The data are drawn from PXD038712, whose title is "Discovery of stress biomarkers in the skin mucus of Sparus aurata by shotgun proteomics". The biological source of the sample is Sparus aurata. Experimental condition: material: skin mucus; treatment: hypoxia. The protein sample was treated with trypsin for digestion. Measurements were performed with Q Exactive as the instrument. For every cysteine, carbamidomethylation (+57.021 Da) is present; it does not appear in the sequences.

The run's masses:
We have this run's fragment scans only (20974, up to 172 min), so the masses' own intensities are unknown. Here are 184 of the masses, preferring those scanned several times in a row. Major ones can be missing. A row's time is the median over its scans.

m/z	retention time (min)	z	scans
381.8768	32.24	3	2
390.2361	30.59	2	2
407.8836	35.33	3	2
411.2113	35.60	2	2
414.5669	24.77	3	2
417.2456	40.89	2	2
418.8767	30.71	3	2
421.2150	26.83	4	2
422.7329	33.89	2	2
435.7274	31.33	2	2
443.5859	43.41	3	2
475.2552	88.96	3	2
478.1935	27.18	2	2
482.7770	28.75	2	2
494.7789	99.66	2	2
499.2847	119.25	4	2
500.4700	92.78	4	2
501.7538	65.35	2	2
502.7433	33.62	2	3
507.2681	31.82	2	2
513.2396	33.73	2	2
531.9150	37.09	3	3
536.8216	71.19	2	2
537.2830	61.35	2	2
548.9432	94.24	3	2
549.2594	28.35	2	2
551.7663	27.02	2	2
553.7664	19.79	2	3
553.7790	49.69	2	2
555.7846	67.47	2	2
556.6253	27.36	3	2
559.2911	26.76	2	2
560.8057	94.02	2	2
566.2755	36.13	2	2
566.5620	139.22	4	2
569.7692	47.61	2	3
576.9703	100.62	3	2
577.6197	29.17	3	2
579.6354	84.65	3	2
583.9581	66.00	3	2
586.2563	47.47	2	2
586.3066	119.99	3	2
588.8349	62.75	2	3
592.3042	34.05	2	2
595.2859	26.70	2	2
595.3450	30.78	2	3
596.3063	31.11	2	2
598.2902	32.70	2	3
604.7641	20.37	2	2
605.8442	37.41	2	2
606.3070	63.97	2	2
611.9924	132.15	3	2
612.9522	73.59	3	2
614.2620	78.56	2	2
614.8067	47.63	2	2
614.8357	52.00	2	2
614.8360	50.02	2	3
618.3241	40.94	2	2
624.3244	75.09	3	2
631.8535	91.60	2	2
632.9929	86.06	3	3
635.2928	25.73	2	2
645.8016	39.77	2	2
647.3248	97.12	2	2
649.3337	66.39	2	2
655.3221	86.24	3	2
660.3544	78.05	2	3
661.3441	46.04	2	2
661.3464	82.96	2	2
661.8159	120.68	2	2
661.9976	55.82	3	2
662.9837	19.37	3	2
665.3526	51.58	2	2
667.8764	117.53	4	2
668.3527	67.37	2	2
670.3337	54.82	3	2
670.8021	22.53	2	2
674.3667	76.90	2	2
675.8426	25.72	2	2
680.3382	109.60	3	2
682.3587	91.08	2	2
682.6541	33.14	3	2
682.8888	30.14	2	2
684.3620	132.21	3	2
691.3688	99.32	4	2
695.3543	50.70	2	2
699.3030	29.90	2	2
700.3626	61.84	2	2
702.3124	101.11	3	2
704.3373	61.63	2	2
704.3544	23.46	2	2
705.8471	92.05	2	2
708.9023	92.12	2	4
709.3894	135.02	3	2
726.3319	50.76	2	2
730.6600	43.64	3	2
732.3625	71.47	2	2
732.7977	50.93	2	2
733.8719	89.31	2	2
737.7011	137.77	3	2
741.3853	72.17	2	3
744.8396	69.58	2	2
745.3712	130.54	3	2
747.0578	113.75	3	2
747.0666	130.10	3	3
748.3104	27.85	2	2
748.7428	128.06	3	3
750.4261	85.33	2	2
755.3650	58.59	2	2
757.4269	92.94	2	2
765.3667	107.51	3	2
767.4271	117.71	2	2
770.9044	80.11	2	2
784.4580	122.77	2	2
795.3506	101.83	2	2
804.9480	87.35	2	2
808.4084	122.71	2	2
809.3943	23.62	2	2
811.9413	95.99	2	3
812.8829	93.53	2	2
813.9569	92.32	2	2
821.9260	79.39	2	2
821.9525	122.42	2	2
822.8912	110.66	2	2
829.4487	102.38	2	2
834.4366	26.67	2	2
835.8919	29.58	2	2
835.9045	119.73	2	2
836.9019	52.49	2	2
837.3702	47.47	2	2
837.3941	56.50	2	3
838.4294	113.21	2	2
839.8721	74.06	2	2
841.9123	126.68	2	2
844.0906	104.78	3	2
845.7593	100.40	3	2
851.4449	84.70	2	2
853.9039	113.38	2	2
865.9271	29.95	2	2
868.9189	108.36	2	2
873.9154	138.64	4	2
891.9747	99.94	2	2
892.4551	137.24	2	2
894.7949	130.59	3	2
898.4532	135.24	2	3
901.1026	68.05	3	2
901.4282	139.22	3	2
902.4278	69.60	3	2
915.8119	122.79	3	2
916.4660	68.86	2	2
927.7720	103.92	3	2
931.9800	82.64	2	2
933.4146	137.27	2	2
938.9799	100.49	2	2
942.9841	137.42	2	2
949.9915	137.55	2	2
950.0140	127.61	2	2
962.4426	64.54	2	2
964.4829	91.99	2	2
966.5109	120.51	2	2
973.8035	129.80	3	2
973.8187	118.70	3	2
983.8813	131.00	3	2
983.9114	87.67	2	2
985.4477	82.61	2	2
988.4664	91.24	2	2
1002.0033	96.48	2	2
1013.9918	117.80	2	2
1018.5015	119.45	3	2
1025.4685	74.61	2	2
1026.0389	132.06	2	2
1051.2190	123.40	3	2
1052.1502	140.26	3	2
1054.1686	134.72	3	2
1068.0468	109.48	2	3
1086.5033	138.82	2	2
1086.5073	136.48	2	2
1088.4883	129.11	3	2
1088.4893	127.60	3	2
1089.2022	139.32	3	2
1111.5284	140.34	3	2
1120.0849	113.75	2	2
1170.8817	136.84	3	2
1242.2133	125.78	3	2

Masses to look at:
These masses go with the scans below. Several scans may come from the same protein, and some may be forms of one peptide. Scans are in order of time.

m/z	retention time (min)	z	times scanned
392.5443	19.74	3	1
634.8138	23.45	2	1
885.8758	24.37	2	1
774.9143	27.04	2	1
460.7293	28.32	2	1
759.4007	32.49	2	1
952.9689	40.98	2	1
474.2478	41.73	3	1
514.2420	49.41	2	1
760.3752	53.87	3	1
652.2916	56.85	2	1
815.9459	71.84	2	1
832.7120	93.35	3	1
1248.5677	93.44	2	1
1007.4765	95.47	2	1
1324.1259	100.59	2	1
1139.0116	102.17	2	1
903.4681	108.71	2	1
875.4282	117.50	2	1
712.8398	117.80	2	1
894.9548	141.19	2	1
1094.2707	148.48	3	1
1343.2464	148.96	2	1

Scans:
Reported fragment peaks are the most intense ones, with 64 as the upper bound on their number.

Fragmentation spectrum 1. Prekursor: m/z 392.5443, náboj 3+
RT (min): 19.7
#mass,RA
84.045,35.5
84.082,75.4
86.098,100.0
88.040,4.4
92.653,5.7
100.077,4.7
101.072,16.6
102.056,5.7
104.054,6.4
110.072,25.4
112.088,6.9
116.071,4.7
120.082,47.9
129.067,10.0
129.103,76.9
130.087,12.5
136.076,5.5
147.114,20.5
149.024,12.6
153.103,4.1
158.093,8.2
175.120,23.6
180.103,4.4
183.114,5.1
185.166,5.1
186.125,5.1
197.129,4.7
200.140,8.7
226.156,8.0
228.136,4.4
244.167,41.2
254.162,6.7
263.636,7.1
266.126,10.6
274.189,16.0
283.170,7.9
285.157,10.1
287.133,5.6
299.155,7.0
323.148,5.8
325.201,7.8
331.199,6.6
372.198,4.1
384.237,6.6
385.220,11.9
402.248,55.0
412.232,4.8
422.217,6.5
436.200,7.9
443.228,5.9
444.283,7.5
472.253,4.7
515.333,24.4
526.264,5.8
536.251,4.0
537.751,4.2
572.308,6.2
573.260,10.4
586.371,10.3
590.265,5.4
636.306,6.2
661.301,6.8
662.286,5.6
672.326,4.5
Sequences that fit:
* AKQDM[+15.9949]ALQVR	99%
Protein: Keratin, type II cytoskeletal 8-like (LOC115583920, A0A671XHD7) (or a close relative)
Interpreted peaks: 84.045 = imm(Q-NH3), 84.082 = imm(K-NH3), 86.098 = imm(L/I), 88.040 = imm(D), 101.072 = imm(Q), 104.054 = imm(M), 112.088 = imm(R-NH3), 158.093 = y(1)-NH3+, 175.120 = y(1)+, 183.114 = b(2)-NH3+, 200.140 = b(2)+, 274.189 = y(2)+, 384.237 = y(3)-H2O+, 385.220 = y(3)-NH3+, 402.248 = y(3)+, 443.228 = b(4)+, 515.333 = y(4)+, 526.264 = b(5)-CH4SO+, 586.371 = y(5)+, 590.265 = b(5)+, 661.301 = b(6)+

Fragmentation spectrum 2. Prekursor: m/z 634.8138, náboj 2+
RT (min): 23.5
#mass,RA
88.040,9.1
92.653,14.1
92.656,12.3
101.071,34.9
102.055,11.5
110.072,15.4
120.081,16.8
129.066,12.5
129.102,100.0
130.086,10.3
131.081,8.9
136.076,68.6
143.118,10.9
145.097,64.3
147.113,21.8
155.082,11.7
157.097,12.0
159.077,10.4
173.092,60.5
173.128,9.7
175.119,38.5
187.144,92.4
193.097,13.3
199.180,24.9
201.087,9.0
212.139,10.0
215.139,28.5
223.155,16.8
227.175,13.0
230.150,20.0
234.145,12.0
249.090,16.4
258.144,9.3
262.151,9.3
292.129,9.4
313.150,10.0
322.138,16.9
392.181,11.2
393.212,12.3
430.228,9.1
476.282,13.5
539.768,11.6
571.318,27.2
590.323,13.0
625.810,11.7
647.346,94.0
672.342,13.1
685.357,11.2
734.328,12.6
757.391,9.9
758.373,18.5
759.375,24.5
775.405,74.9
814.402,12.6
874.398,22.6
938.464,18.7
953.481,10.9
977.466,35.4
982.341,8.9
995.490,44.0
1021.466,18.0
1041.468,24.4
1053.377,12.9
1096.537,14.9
Sequences that fit:
* TATGYQGNTLSR	99%
Protein: Anamorsin (CIAPIN1, A0A671WKT7)
Interpreted peaks: 101.071 = imm(Q), 131.081 = TG-CO internal, 136.076 = imm(Y), 145.097 = a(2)+, 155.082 = b(2)-H2O+, 159.077 = TG internal, 173.092 = b(2)+, 175.119 = y(1)+, 187.144 = TL-CO internal, 215.139 = TL internal, 262.151 = y(2)+, 292.129 = YQ internal, 313.150 = b(4)-H2O+, 322.138 = TGY internal, 476.282 = y(4)+, 539.768 = y(10)-H2O++, 590.323 = y(5)+, 625.810 = prec-H2O++, 647.346 = y(6)+, 757.391 = y(7)-H2O+, 758.373 = y(7)-NH3+, 775.405 = y(7)+, 938.464 = y(8)+, 995.490 = y(9)+, 1096.537 = y(10)+

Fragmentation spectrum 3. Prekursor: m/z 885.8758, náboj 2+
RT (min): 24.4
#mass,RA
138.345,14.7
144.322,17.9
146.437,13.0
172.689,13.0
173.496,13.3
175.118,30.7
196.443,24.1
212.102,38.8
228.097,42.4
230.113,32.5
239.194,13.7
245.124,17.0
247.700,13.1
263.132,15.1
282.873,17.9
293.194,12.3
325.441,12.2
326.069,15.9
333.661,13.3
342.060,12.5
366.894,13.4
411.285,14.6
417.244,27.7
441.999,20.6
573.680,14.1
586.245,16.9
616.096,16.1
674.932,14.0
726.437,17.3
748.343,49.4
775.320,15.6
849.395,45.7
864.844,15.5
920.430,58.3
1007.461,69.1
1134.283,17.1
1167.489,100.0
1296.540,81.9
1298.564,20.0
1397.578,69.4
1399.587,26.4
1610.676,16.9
Sequences that fit:
* SGTQTECSATSEDIER	99%
Protein: Si:ch211-244b2.4 (si:ch211-244b2.4, A0A671VPP2)
Interpreted peaks: 175.118 = y(1)+, 212.102 = TQ-H2O internal, 228.097 = b(3)-H2O+, 230.113 = TQ internal, 417.244 = y(3)+, 586.245 = b(6)-H2O+, 748.343 = y(6)+, 849.395 = y(7)+, 920.430 = y(8)+, 1007.461 = y(9)+, 1167.489 = y(10)+, 1296.540 = y(11)+, 1397.578 = y(12)+

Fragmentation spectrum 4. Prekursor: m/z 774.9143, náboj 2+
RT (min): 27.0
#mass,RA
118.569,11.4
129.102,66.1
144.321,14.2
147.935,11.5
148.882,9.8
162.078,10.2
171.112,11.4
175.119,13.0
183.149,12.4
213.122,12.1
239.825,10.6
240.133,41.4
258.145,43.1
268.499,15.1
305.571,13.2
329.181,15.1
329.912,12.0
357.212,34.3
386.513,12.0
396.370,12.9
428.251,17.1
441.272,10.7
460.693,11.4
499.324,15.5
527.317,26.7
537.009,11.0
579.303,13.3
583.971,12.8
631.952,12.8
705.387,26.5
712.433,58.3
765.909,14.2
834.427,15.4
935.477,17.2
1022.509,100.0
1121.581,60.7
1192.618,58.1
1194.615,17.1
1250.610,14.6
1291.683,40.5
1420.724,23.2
Sequences that fit:
* KEVAVSTETLQTSR	99%
Protein: Keratin, type I cytoskeletal 13-like (LOC115575999, A0A671WEC4) (or a close relative)
Interpreted peaks: 171.112 = VA internal, 175.119 = y(1)+, 240.133 = b(2)-H2O+, 258.145 = b(2)+, 357.212 = b(3)+, 428.251 = b(4)+, 499.324 = a(5)+, 527.317 = b(5)+, 705.387 = y(6)+, 765.909 = prec-H2O++, 834.427 = y(7)+, 935.477 = y(8)+, 1022.509 = y(9)+, 1121.581 = y(10)+, 1192.618 = y(11)+, 1291.683 = y(12)+, 1420.724 = y(13)+

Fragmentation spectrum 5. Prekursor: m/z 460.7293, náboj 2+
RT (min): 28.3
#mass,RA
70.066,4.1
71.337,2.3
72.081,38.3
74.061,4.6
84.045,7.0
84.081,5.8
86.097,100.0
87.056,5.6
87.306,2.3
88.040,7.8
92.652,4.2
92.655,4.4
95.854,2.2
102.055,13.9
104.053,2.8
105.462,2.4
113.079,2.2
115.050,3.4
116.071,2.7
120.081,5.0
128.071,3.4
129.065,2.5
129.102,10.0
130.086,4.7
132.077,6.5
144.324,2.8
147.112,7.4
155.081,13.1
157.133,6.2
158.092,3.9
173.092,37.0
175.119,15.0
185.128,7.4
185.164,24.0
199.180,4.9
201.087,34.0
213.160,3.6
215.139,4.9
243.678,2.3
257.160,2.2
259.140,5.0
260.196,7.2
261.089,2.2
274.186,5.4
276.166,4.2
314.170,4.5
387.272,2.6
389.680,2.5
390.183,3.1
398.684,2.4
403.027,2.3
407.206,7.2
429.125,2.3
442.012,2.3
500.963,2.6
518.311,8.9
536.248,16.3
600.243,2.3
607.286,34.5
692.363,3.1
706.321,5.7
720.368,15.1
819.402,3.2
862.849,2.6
Sequences that fit:
* AEIAEMTR	99%
Protein: Keratin, type II cytoskeletal 8-like (LOC115583920, A0A671XHD7) (or a close relative)
Interpreted peaks: 74.061 = imm(T), 84.045 = imm(E-H2O), 86.097 = imm(L/I), 102.055 = imm(E), 104.053 = imm(M), 157.133 = IA-CO internal, 158.092 = y(1)-NH3+, 173.092 = a(2)+, 175.119 = y(1)+, 185.128 = IA internal, 201.087 = b(2)+, 259.140 = y(2)-NH3+, 261.089 = EM internal, 276.166 = y(2)+, 314.170 = b(3)+, 390.183 = y(3)-NH3+, 407.206 = y(3)+, 536.248 = y(4)+, 607.286 = y(5)+, 720.368 = y(6)+

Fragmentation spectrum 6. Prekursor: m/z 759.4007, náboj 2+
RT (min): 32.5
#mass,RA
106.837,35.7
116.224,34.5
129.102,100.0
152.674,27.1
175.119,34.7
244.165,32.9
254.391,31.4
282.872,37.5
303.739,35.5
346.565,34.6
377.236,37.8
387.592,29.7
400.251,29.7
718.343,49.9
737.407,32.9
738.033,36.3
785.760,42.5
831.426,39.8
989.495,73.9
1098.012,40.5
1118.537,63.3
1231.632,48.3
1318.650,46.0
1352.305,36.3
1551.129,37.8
Sequences that fit:
* KASLEGTLAETQNR	99%
Protein: Keratin, type I cytoskeletal 13-like (LOC115575999, A0A671WEC4) (or a close relative)
Interpreted peaks: 175.119 = y(1)+, 400.251 = b(4)+, 718.343 = y(6)+, 831.426 = y(7)+, 989.495 = y(9)+, 1118.537 = y(10)+, 1318.650 = y(12)+

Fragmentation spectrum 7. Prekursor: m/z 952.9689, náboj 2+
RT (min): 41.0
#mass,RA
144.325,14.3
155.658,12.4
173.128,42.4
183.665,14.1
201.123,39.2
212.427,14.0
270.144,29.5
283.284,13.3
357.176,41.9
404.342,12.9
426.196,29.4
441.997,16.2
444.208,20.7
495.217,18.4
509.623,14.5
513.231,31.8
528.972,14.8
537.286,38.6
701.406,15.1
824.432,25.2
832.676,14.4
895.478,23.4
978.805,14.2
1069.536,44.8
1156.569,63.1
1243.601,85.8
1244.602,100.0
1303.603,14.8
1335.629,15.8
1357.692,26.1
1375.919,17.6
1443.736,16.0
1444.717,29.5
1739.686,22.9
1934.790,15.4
Sequences that fit:
* SLSSSSLSSSSASTVTSTTK	90%
Protein: Keratin, type I cytoskeletal 13-like (LOC115575999, A0A671WEC4) (or a close relative)
Interpreted peaks: 173.128 = a(2)+, 201.123 = b(2)+, 270.144 = b(3)-H2O+, 357.176 = b(4)-H2O+, 444.208 = b(5)-H2O+, 537.286 = y(5)+, 824.432 = y(8)+, 895.478 = y(9)+, 1069.536 = y(11)+, 1156.569 = y(12)+, 1243.601 = y(13)+, 1244.602 = y(13)+ isotope, 1443.736 = y(15)+

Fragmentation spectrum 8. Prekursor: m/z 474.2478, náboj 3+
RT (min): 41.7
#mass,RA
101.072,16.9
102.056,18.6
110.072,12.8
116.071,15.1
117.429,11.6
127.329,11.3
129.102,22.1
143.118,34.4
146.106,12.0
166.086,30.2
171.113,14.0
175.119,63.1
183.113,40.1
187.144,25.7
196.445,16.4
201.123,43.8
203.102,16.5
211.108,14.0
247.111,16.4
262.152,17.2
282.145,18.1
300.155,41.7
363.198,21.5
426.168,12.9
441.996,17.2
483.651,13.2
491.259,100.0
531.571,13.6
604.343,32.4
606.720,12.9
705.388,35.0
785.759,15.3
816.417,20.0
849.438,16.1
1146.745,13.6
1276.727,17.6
Relative to scan 4, this peptide measures about 128.09 Da lighter. The peaks in common include scan 4's y(1)+ and y(6)+. Shifted by that mass: scan 4's b(4)+ to 300.155 (b(3)+ here).
Sequences that fit:
* EVAVSTETLQTSR	99%
Protein: Keratin, type I cytoskeletal 13-like (LOC115575999, A0A671WEC4) (or a close relative)
Interpreted peaks: 101.072 = imm(Q), 102.056 = a(1)+, 143.118 = VA-CO internal, 171.113 = VA internal, 175.119 = y(1)+, 201.123 = a(2)+, 211.108 = b(2)-H2O+, 262.152 = y(2)+, 282.145 = b(3)-H2O+, 300.155 = b(3)+, 363.198 = y(3)+, 491.259 = y(4)+, 604.343 = y(5)+, 705.388 = y(6)+, 816.417 = y(7)-H2O+

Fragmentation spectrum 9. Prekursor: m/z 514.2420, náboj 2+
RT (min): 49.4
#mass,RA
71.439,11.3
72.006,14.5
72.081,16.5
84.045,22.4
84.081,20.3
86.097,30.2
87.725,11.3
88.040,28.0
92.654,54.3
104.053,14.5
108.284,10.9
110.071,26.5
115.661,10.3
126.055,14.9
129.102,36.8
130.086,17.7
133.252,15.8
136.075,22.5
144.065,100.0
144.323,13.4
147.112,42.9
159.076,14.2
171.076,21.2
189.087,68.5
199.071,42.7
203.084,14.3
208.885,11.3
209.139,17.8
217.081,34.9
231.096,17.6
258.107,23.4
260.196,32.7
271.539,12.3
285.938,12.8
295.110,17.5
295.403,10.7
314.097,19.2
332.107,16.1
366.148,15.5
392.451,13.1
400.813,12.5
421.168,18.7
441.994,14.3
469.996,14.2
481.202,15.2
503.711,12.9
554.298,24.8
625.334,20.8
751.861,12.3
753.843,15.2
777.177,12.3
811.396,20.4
Sequences that fit:
* DTDAAYMIK	99%
Protein: Keratin, type II cytoskeletal 8-like (LOC115583920, A0A671XHD7) (or a close relative)
Interpreted peaks: 84.081 = imm(K-NH3), 86.097 = imm(L/I), 88.040 = a(1)+, 104.053 = imm(M), 129.102 = y(1)-H2O+, 130.086 = y(1)-NH3+, 136.075 = imm(Y), 147.112 = y(1)+, 189.087 = a(2)+, 199.071 = b(2)-H2O+, 217.081 = b(2)+, 258.107 = DAA internal, 260.196 = y(2)+, 314.097 = b(3)-H2O+, 332.107 = b(3)+, 366.148 = AYM internal, 421.168 = DAAY internal, 554.298 = y(4)+, 625.334 = y(5)+, 811.396 = y(7)+

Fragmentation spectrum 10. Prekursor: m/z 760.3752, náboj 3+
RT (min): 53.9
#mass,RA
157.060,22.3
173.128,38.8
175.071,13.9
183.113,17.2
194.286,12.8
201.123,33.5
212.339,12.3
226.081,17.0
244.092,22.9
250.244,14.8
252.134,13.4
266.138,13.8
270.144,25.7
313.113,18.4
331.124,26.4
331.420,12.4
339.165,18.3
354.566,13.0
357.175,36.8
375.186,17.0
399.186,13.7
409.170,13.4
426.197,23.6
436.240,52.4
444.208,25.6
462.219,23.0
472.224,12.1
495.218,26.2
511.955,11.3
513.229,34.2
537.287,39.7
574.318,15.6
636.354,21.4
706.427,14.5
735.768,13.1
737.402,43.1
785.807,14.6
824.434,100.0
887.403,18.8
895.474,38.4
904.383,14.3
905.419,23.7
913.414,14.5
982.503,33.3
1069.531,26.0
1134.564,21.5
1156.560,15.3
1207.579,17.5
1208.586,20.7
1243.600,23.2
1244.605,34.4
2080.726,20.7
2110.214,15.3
Against scan 7, the neutral mass is about 374.18 Da heavier. Recurring here: scan 7's y(5)+, y(8)+, y(9)+, y(11)+, y(12)+ and y(13)+.
Sequences that fit:
* ISSSSLSSSSLSSSSASTVTSTTK	99%
Protein: Keratin, type I cytoskeletal 13-like (LOC115575999, A0A671WEC4) (or a close relative)
Interpreted peaks: 157.060 = SS-H2O internal, 173.128 = a(2)+, 175.071 = SS internal, 183.113 = b(2)-H2O+, 201.123 = b(2)+, 270.144 = b(3)-H2O+, 357.175 = b(4)-H2O+, 375.186 = b(4)+, 436.240 = y(4)+, 444.208 = b(5)-H2O+, 462.219 = b(5)+, 537.287 = y(5)+, 636.354 = y(6)+, 737.402 = y(7)+, 824.434 = y(8)+, 895.474 = y(9)+, 905.419 = b(10)-H2O+, 982.503 = y(10)+, 1069.531 = y(11)+, 1156.560 = y(12)+, 1243.600 = y(13)+, 1244.605 = y(13)+ isotope

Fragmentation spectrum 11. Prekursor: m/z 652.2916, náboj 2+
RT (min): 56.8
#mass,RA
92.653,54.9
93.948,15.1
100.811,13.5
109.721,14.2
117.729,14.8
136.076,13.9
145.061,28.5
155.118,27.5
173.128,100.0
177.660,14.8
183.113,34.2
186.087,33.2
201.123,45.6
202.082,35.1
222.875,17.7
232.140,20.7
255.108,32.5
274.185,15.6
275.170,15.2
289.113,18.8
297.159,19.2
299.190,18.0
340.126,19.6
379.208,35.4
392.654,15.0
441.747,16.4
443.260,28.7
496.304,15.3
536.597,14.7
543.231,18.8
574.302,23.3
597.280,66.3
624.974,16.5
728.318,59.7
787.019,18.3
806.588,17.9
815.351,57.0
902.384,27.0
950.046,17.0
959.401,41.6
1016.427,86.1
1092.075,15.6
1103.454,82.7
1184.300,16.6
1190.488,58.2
Sequences that fit:
* ISSGGSSMSMFGR	99%
Protein: Keratin, type I cytoskeletal 13-like (LOC115575999, A0A671WEC4) (or a close relative)
Interpreted peaks: 145.061 = SG internal, 173.128 = a(2)+, 183.113 = b(2)-H2O+, 201.123 = b(2)+, 202.082 = SGG internal, 232.140 = y(2)+, 289.113 = SSGG internal, 379.208 = y(3)+, 543.231 = y(11)-H2O++, 597.280 = y(5)+, 728.318 = y(6)+, 815.351 = y(7)+, 902.384 = y(8)+, 959.401 = y(9)+, 1016.427 = y(10)+, 1103.454 = y(11)+, 1190.488 = y(12)+

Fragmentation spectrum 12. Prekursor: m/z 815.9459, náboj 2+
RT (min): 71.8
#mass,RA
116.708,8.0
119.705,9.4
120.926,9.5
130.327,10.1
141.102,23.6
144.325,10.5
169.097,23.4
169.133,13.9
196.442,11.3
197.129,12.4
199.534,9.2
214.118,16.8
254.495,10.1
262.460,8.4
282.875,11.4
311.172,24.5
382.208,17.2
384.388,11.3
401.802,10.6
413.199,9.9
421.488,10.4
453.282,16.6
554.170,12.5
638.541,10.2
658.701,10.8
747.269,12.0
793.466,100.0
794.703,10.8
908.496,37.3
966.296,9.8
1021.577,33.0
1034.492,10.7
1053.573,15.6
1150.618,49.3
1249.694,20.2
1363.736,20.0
Sequences that fit:
* APVNVEIDPTIHGIR	99%
Protein: Keratin, type II cytoskeletal 8-like (LOC115583920, A0A671XHD7) (or a close relative)
Interpreted peaks: 141.102 = a(2)+, 169.097 = b(2)+, 169.133 = PV-CO internal, 197.129 = PV internal, 214.118 = VN internal, 311.172 = PVN internal, 382.208 = b(4)+, 793.466 = y(7)+, 908.496 = y(8)+, 1021.577 = y(9)+, 1150.618 = y(10)+, 1249.694 = y(11)+, 1363.736 = y(12)+

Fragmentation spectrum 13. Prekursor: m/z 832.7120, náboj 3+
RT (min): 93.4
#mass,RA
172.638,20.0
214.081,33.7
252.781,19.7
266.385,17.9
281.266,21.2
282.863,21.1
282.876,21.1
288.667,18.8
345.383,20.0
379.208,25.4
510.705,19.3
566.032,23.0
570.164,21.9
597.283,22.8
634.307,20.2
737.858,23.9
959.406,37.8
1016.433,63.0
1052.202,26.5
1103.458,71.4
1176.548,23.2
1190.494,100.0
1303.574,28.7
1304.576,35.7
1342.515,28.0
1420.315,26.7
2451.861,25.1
Sequences that fit:
* SGSVYGGAGGSGVRISSGGSSMSMFGR picked at isotope +1	90%
Protein: Keratin, type I cytoskeletal 13-like (LOC115575999, A0A671WEC4) (or a close relative)
Interpreted peaks: 214.081 = b(3)-H2O+, 379.208 = y(3)+, 597.283 = y(5)+, 959.406 = y(9)+, 1016.433 = y(10)+, 1103.458 = y(11)+, 1190.494 = y(12)+, 1303.574 = y(13)+, 1304.576 = y(13)+ isotope

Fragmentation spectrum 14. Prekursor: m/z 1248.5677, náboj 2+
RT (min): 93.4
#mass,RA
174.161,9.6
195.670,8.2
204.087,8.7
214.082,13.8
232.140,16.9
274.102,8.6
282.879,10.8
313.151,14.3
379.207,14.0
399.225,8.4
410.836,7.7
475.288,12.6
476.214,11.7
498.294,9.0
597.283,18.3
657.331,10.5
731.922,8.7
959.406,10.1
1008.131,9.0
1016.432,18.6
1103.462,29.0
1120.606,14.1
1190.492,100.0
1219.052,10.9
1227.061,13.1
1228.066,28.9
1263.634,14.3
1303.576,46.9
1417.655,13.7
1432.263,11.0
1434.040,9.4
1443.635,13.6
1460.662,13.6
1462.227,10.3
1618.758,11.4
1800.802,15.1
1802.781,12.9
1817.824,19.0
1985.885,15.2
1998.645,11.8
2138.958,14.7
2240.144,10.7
Sequences that fit:
* SGSVYGGAGGSGVRISSGGSSMSMFGR picked at isotope +1	90%
Protein: Keratin, type I cytoskeletal 13-like (LOC115575999, A0A671WEC4) (or a close relative)
Interpreted peaks: 214.082 = b(3)-H2O+, 232.140 = y(2)+, 313.151 = b(4)-H2O+, 379.207 = y(3)+, 476.214 = b(5)-H2O+, 597.283 = y(5)+, 959.406 = y(9)+, 1016.432 = y(10)+, 1103.462 = y(11)+, 1190.492 = y(12)+, 1303.576 = y(13)+, 1985.885 = b(23)+

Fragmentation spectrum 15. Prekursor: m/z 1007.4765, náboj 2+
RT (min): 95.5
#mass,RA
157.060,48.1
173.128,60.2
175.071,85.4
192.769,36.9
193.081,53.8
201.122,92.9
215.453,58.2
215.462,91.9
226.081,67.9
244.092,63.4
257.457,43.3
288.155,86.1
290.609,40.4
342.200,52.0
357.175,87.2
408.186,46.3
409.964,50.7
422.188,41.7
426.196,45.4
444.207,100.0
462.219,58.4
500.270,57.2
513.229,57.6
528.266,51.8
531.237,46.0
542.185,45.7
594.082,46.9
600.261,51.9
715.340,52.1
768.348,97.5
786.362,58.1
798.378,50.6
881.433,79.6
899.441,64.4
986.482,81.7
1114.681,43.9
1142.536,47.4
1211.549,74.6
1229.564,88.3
Sequences that fit:
* LLDGEGGGSISSSSLSSSSLSS	90%
Protein: Keratin, type I cytoskeletal 13-like (LOC115575999, A0A671WEC4) (or a close relative)
Interpreted peaks: 175.071 = y(2)-H2O+, 193.081 = y(2)+, 226.081 = GEG-H2O internal, 244.092 = GEG internal, 288.155 = y(3)-H2O+, 342.200 = b(3)+, 462.219 = y(5)-H2O+, 500.270 = a(5)+, 528.266 = b(5)+, 768.348 = b(9)-H2O+, 786.362 = b(9)+, 881.433 = b(10)-H2O+, 899.441 = b(10)+, 986.482 = b(11)+, 1142.536 = b(13)-H2O+, 1229.564 = b(14)-H2O+

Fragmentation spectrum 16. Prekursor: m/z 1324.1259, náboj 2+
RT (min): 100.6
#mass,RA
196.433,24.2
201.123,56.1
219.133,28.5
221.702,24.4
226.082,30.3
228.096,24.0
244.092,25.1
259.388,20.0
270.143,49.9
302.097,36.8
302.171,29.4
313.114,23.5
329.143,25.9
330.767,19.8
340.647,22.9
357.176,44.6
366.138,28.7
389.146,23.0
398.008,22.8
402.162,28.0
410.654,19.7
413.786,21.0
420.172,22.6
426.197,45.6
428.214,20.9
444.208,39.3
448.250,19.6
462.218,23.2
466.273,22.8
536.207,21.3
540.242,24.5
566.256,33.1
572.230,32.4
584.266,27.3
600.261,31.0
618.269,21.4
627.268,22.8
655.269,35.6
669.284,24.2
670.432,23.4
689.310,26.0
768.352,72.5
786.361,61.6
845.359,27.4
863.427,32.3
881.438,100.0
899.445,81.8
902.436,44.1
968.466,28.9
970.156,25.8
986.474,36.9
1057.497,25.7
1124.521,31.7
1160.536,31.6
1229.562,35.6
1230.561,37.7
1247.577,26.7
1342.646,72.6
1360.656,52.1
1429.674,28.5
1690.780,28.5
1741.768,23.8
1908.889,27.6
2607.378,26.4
Against scan 15, this peptide measures about 633.30 Da heavier. Shared peaks include that scan's b(9)+, b(10)+ and b(11)+.
Sequences that fit:
* LLDGEGGGSISSSSLSSSSLSSSSASTVT	90%
Protein: Keratin, type I cytoskeletal 13-like (LOC115575999, A0A671WEC4) (or a close relative)
Interpreted peaks: 201.123 = y(2)-H2O+, 219.133 = y(2)+, 226.082 = GEG-H2O internal, 244.092 = GEG internal, 302.097 = DGE internal, 302.171 = y(3)-H2O+, 768.352 = b(9)-H2O+, 786.361 = b(9)+, 881.438 = b(10)-H2O+, 899.445 = b(10)+, 968.466 = b(11)-H2O+, 986.474 = b(11)+, 1160.536 = b(13)+, 1229.562 = b(14)-H2O+, 1230.561 = b(14)-H2O+ isotope, 1247.577 = b(14)+, 1342.646 = b(15)-H2O+, 1360.656 = b(15)+, 1429.674 = b(16)-H2O+, 1690.780 = b(19)-H2O+, 1908.889 = b(21)+

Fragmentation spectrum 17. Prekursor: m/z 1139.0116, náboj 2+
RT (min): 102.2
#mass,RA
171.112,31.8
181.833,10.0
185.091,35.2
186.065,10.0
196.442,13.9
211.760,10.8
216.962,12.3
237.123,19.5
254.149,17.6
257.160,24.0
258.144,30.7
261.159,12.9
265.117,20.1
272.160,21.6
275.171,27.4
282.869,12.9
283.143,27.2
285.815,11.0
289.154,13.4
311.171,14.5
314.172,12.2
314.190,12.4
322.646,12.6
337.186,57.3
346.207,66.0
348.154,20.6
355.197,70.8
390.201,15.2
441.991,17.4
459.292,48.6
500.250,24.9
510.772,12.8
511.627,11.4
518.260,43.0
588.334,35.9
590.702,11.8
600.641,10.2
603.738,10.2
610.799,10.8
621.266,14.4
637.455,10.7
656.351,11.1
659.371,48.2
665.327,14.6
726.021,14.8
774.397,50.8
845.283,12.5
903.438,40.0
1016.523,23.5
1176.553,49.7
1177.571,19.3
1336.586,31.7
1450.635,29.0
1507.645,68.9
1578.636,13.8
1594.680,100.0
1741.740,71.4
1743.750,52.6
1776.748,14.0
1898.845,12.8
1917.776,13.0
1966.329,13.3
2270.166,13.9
Sequences that fit:
* GITTYFSGNCCLEDAELAQK	99%
Protein: Dipeptidyl peptidase 3 (DPP3, A0A671VIP8)
Interpreted peaks: 171.112 = b(2)+, 237.123 = TY-CO internal, 254.149 = b(3)-H2O+, 257.160 = y(2)-H2O+, 258.144 = y(2)-NH3+, 265.117 = TY internal, 272.160 = b(3)+, 275.171 = y(2)+, 314.172 = AEL internal, 346.207 = y(3)+, 355.197 = b(4)-H2O+, 459.292 = y(4)+, 518.260 = b(5)-H2O+, 588.334 = y(5)+, 659.371 = y(6)+, 665.327 = b(6)-H2O+, 774.397 = y(7)+, 903.438 = y(8)+, 1016.523 = y(9)+, 1176.553 = y(10)+, 1336.586 = y(11)+, 1450.635 = y(12)+, 1507.645 = y(13)+, 1594.680 = y(14)+, 1741.740 = y(15)+

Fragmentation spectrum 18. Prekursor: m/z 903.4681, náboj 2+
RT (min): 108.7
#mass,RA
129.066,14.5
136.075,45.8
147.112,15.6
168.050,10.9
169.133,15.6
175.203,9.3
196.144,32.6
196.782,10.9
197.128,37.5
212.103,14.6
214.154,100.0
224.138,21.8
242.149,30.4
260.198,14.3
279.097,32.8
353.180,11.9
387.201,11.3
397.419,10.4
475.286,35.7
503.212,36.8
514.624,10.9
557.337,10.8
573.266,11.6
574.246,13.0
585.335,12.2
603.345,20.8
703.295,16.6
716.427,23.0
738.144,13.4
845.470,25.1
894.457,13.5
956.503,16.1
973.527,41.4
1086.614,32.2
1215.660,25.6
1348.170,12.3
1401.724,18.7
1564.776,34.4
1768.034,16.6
Sequences that fit:
* QIYDAEIQELQSQIK	99%
Protein: Keratin, type II cytoskeletal 8-like (LOC115583920, A0A671XHD7) (or a close relative)
Interpreted peaks: 136.075 = imm(Y), 147.112 = y(1)+, 214.154 = a(2)+, 224.138 = b(2)-H2O+, 242.149 = b(2)+, 260.198 = y(2)+, 279.097 = YD internal, 387.201 = b(3)-H2O+, 475.286 = y(4)+, 503.212 = b(4)-NH3+, 573.266 = b(5)-H2O+, 574.246 = b(5)-NH3+, 585.335 = y(5)-H2O+, 603.345 = y(5)+, 703.295 = b(6)-NH3+, 716.427 = y(6)+, 845.470 = y(7)+, 894.457 = prec-H2O++, 956.503 = y(8)-NH3+, 973.527 = y(8)+, 1086.614 = y(9)+, 1215.660 = y(10)+, 1401.724 = y(12)+, 1564.776 = y(13)+

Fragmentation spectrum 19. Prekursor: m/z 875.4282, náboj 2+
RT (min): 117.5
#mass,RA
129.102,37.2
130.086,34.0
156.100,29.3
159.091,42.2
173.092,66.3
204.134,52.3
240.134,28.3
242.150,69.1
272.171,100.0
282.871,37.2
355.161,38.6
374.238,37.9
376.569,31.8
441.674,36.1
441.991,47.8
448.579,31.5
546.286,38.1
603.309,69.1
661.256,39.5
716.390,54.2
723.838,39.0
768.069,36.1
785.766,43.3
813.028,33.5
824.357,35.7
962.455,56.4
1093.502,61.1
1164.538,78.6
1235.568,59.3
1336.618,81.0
Sequences that fit:
* TAIQTAAMDMLGGDGIGK	99%
Protein: Hydroxysteroid dehydrogenase-like protein 2 (HSDL2, A0A671W370)
Interpreted peaks: 129.102 = y(1)-H2O+, 130.086 = y(1)-NH3+, 173.092 = b(2)+, 204.134 = y(2)+, 242.150 = IQ internal, 374.238 = y(4)+, 546.286 = y(6)+, 603.309 = y(7)+, 716.390 = y(8)+, 723.838 = y(15)-H2O++, 962.455 = y(10)+, 1093.502 = y(11)+, 1164.538 = y(12)+, 1235.568 = y(13)+, 1336.618 = y(14)+

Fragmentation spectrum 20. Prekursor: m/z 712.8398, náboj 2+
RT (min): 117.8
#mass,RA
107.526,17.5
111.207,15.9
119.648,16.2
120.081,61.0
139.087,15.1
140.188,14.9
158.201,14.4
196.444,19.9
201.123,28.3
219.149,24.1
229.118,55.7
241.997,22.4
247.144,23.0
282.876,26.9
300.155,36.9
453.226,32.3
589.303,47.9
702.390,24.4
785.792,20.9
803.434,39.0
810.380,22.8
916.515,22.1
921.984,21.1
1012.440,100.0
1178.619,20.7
Sequences that fit:
* LDALSDEIDFMR	90%
Protein: Keratin, type II cytoskeletal 8-like (LOC115583920, A0A671XHD7) (or a close relative)
Interpreted peaks: 120.081 = imm(F), 201.123 = a(2)+, 229.118 = b(2)+, 300.155 = b(3)+, 453.226 = y(3)+, 810.380 = y(6)+, 1012.440 = y(8)+

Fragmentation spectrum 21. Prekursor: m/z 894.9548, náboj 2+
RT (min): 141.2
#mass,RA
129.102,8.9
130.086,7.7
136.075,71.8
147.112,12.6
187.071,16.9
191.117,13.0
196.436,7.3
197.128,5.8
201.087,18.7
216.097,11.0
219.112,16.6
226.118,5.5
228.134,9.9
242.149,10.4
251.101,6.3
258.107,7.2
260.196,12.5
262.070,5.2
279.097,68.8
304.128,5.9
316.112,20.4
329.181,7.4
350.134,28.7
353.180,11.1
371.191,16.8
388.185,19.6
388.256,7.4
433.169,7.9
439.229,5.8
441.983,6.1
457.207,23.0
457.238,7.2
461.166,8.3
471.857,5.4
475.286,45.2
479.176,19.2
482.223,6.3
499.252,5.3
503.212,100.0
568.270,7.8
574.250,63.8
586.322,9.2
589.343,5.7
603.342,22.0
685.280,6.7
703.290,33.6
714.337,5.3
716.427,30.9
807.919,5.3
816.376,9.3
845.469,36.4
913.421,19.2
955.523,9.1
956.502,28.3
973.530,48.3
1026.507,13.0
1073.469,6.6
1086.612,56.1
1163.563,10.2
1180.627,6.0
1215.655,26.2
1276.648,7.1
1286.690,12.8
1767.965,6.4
Compared with scan 18, the neutral mass is about 17.03 Da lighter. The peaks in common include that scan's y(2)+, y(4)+, y(5)+, y(6)+, y(7)+, y(8)+, y(9)+ and y(10)+.
Sequences that fit:
* [-17.0265]-QIYDAEIQELQSQIK	99%
Protein: Keratin, type II cytoskeletal 8-like (LOC115583920, A0A671XHD7) (or a close relative)
Interpreted peaks: 129.102 = y(1)-H2O+, 130.086 = y(1)-NH3+, 136.075 = imm(Y), 147.112 = y(1)+, 187.071 = DA internal, 197.128 = a(2)+, 201.087 = AE internal, 216.097 = QS internal, 242.149 = IQ internal, 251.101 = YD-CO internal, 258.107 = QE internal, 260.196 = y(2)+, 279.097 = YD internal, 316.112 = DAE internal, 329.181 = LQS internal, 350.134 = YDA internal, 353.180 = EIQ-H2O internal, 371.191 = EIQ internal, 388.185 = b(3)+, 388.256 = y(3)+, 457.238 = LQSQ internal, 475.286 = y(4)+, 479.176 = YDAE internal, 499.252 = QELQ internal, 503.212 = b(4)+, 574.250 = b(5)+, 586.322 = y(5)-NH3+, 603.342 = y(5)+, 685.280 = b(6)-H2O+, 703.290 = b(6)+, 716.427 = y(6)+, 816.376 = b(7)+, 845.469 = y(7)+, 955.523 = y(8)-H2O+, 956.502 = y(8)-NH3+, 973.530 = y(8)+, 1073.469 = b(9)+, 1086.612 = y(9)+, 1215.655 = y(10)+, 1286.690 = y(11)+

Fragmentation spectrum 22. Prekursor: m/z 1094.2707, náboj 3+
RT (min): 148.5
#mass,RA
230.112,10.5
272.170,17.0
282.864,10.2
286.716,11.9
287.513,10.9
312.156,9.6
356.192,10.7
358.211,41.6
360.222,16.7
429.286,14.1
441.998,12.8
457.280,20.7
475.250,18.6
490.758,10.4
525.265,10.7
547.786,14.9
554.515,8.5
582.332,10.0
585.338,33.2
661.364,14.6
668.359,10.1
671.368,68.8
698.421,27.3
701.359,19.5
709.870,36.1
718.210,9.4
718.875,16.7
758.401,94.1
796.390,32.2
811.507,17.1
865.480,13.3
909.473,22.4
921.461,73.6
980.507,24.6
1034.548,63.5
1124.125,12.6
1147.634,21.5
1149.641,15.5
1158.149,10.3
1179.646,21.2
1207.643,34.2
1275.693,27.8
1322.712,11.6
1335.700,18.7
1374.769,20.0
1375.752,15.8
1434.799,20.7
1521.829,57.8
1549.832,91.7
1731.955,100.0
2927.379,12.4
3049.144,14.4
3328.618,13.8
Sequences that fit:
* DPINRAEIANLQTIPLFVQLLYSPVDNVK	99%
Protein: Junction plakoglobin a (JUP, A0A671TTF4)
Interpreted peaks: 230.112 = QT internal, 312.156 = PVD internal, 356.192 = NLQ internal, 358.211 = PLF internal, 360.222 = y(3)+, 457.280 = PLFV internal, 475.250 = y(4)+, 490.758 = b(9)++, 525.265 = PVDNV internal, 547.786 = b(10)++, 585.338 = PLFVQ internal, 668.359 = b(12)++, 671.368 = y(6)+, 698.421 = PLFVQL internal, 709.870 = b(13)-H2O++, 718.875 = b(13)++, 758.401 = y(7)+, 796.390 = b(7)+, 909.473 = b(8)+, 921.461 = y(8)+, 980.507 = b(9)+, 1034.548 = y(9)+, 1124.125 = b(20)++, 1147.634 = y(10)+, 1179.646 = a(11)+, 1207.643 = b(11)+, 1275.693 = y(11)+, 1335.700 = b(12)+, 1374.769 = y(12)+, 1521.829 = y(13)+, 1549.832 = b(14)+, 1731.955 = y(15)+

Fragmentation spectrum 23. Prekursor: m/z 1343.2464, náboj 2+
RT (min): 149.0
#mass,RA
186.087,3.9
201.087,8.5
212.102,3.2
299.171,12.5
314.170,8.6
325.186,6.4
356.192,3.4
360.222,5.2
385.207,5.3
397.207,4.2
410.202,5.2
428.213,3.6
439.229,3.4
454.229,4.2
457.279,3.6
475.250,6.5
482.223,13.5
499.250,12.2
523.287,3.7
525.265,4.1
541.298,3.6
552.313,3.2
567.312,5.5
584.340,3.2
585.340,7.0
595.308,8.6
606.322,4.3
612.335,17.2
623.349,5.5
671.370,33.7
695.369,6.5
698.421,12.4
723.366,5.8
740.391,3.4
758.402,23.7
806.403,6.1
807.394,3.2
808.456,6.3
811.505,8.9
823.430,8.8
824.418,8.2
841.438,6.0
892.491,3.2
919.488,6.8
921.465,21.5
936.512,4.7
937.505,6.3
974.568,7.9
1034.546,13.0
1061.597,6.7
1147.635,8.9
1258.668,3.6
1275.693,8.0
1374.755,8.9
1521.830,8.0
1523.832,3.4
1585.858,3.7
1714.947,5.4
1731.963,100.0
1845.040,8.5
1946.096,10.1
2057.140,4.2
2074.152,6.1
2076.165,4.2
Against scan 22, the neutral mass is about 595.31 Da lighter. Recurring here: scan 22's y(7)+, y(8)+, y(9)+, y(10)+, y(11)+, y(12)+, y(13)+ and y(15)+. Moved by the same mass: scan 22's b(8)+ to 314.170 (b(3)+ here), b(11)+ to 612.335 (b(6)+ here), b(12)+ to 740.391 (b(7)+ here).
Sequences that fit:
* AEIANLQTIPLFVQLLYSPVDNVK	99%
Protein: Junction plakoglobin a (JUP, A0A671TTF4)
Interpreted peaks: 186.087 = AN internal, 201.087 = b(2)+, 299.171 = IAN internal, 314.170 = b(3)+, 356.192 = NLQ internal, 360.222 = y(3)+, 385.207 = b(4)+, 428.213 = EIAN internal, 457.279 = PLFV internal, 475.250 = y(4)+, 482.223 = b(5)-NH3+, 499.250 = b(5)+, 525.265 = PVDNV internal, 584.340 = a(6)+, 585.340 = PLFVQ internal, 595.308 = b(6)-NH3+, 612.335 = b(6)+, 671.370 = y(6)+, 698.421 = PLFVQL internal, 723.366 = b(7)-NH3+, 740.391 = b(7)+, 758.402 = y(7)+, 823.430 = b(8)-H2O+, 824.418 = b(8)-NH3+, 841.438 = b(8)+, 921.465 = y(8)+, 936.512 = b(9)-H2O+, 937.505 = b(9)-NH3+, 1034.546 = y(9)+, 1147.635 = y(10)+, 1258.668 = y(11)-NH3+, 1275.693 = y(11)+, 1374.755 = y(12)+, 1521.830 = y(13)+, 1714.947 = y(15)-NH3+, 1731.963 = y(15)+, 1845.040 = y(16)+, 1946.096 = y(17)+, 2057.140 = y(18)-NH3+, 2074.152 = y(18)+

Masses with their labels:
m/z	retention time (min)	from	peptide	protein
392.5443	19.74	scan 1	AKQDM[+15.9949]ALQVR	Keratin, type II cytoskeletal 8-like (A0A671XHD7) (or a close relative)
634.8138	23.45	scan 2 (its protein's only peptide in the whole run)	TATGYQGNTLSR	CIAPIN1 (rests on one peptide)
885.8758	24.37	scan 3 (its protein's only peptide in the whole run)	SGTQTECSATSEDIER	si:ch211-244b2.4 (rests on one peptide)
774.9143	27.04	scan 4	KEVAVSTETLQTSR	Keratin, type I cytoskeletal 13-like (A0A671WEC4) (or a close relative)
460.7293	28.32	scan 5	AEIAEMTR	Keratin, type II cytoskeletal 8-like (A0A671XHD7) (or a close relative)
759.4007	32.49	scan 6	KASLEGTLAETQNR	Keratin, type I cytoskeletal 13-like (A0A671WEC4) (or a close relative)
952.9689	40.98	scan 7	SLSSSSLSSSSASTVTSTTK	Keratin, type I cytoskeletal 13-like (A0A671WEC4) (or a close relative)
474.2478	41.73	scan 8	EVAVSTETLQTSR	Keratin, type I cytoskeletal 13-like (A0A671WEC4) (or a close relative)
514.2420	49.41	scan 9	DTDAAYMIK	Keratin, type II cytoskeletal 8-like (A0A671XHD7) (or a close relative)
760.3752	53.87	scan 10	ISSSSLSSSSLSSSSASTVTSTTK	Keratin, type I cytoskeletal 13-like (A0A671WEC4) (or a close relative)
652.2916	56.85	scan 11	ISSGGSSMSMFGR	Keratin, type I cytoskeletal 13-like (A0A671WEC4) (or a close relative)
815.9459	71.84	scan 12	APVNVEIDPTIHGIR	Keratin, type II cytoskeletal 8-like (A0A671XHD7) (or a close relative)
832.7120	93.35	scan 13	SGSVYGGAGGSGVRISSGGSSMSMFGR picked at isotope +1	Keratin, type I cytoskeletal 13-like (A0A671WEC4) (or a close relative)
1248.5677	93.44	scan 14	SGSVYGGAGGSGVRISSGGSSMSMFGR picked at isotope +1	Keratin, type I cytoskeletal 13-like (A0A671WEC4) (or a close relative)
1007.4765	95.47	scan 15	LLDGEGGGSISSSSLSSSSLSS	Keratin, type I cytoskeletal 13-like (A0A671WEC4) (or a close relative)
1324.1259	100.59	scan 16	LLDGEGGGSISSSSLSSSSLSSSSASTVT	Keratin, type I cytoskeletal 13-like (A0A671WEC4) (or a close relative)
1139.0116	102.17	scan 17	GITTYFSGNCCLEDAELAQK	DPP3
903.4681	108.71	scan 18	QIYDAEIQELQSQIK	Keratin, type II cytoskeletal 8-like (A0A671XHD7) (or a close relative)
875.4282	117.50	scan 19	TAIQTAAMDMLGGDGIGK	HSDL2
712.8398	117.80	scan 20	LDALSDEIDFMR	Keratin, type II cytoskeletal 8-like (A0A671XHD7) (or a close relative)
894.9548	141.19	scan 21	[-17.0265]-QIYDAEIQELQSQIK	Keratin, type II cytoskeletal 8-like (A0A671XHD7) (or a close relative)
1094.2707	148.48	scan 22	DPINRAEIANLQTIPLFVQLLYSPVDNVK	JUP
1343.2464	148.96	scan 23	AEIANLQTIPLFVQLLYSPVDNVK	JUP

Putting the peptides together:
- Scans 1, 5, 9, 12, 18, 20 and 21: 6 peptides of Keratin, type II cytoskeletal 8-like (LOC115583920, A0A671XHD7). These scans cover residues 143-157, 268-276, 283-309, 374-381 and 432-441 of its 613 residues.
- Scans 4, 6, 7, 8, 10, 11, 13, 14, 15 and 16: 9 peptides of Keratin, type I cytoskeletal 13-like (LOC115575999, A0A671WEC4). These scans cover residues 23-49, 299-312, 336-349 and 402-434 of its 461 residues.
- Scans 22 and 23: 2 peptides of Junction plakoglobin a (JUP, A0A671TTF4). These scans cover residues 559-587 of its 724 residues.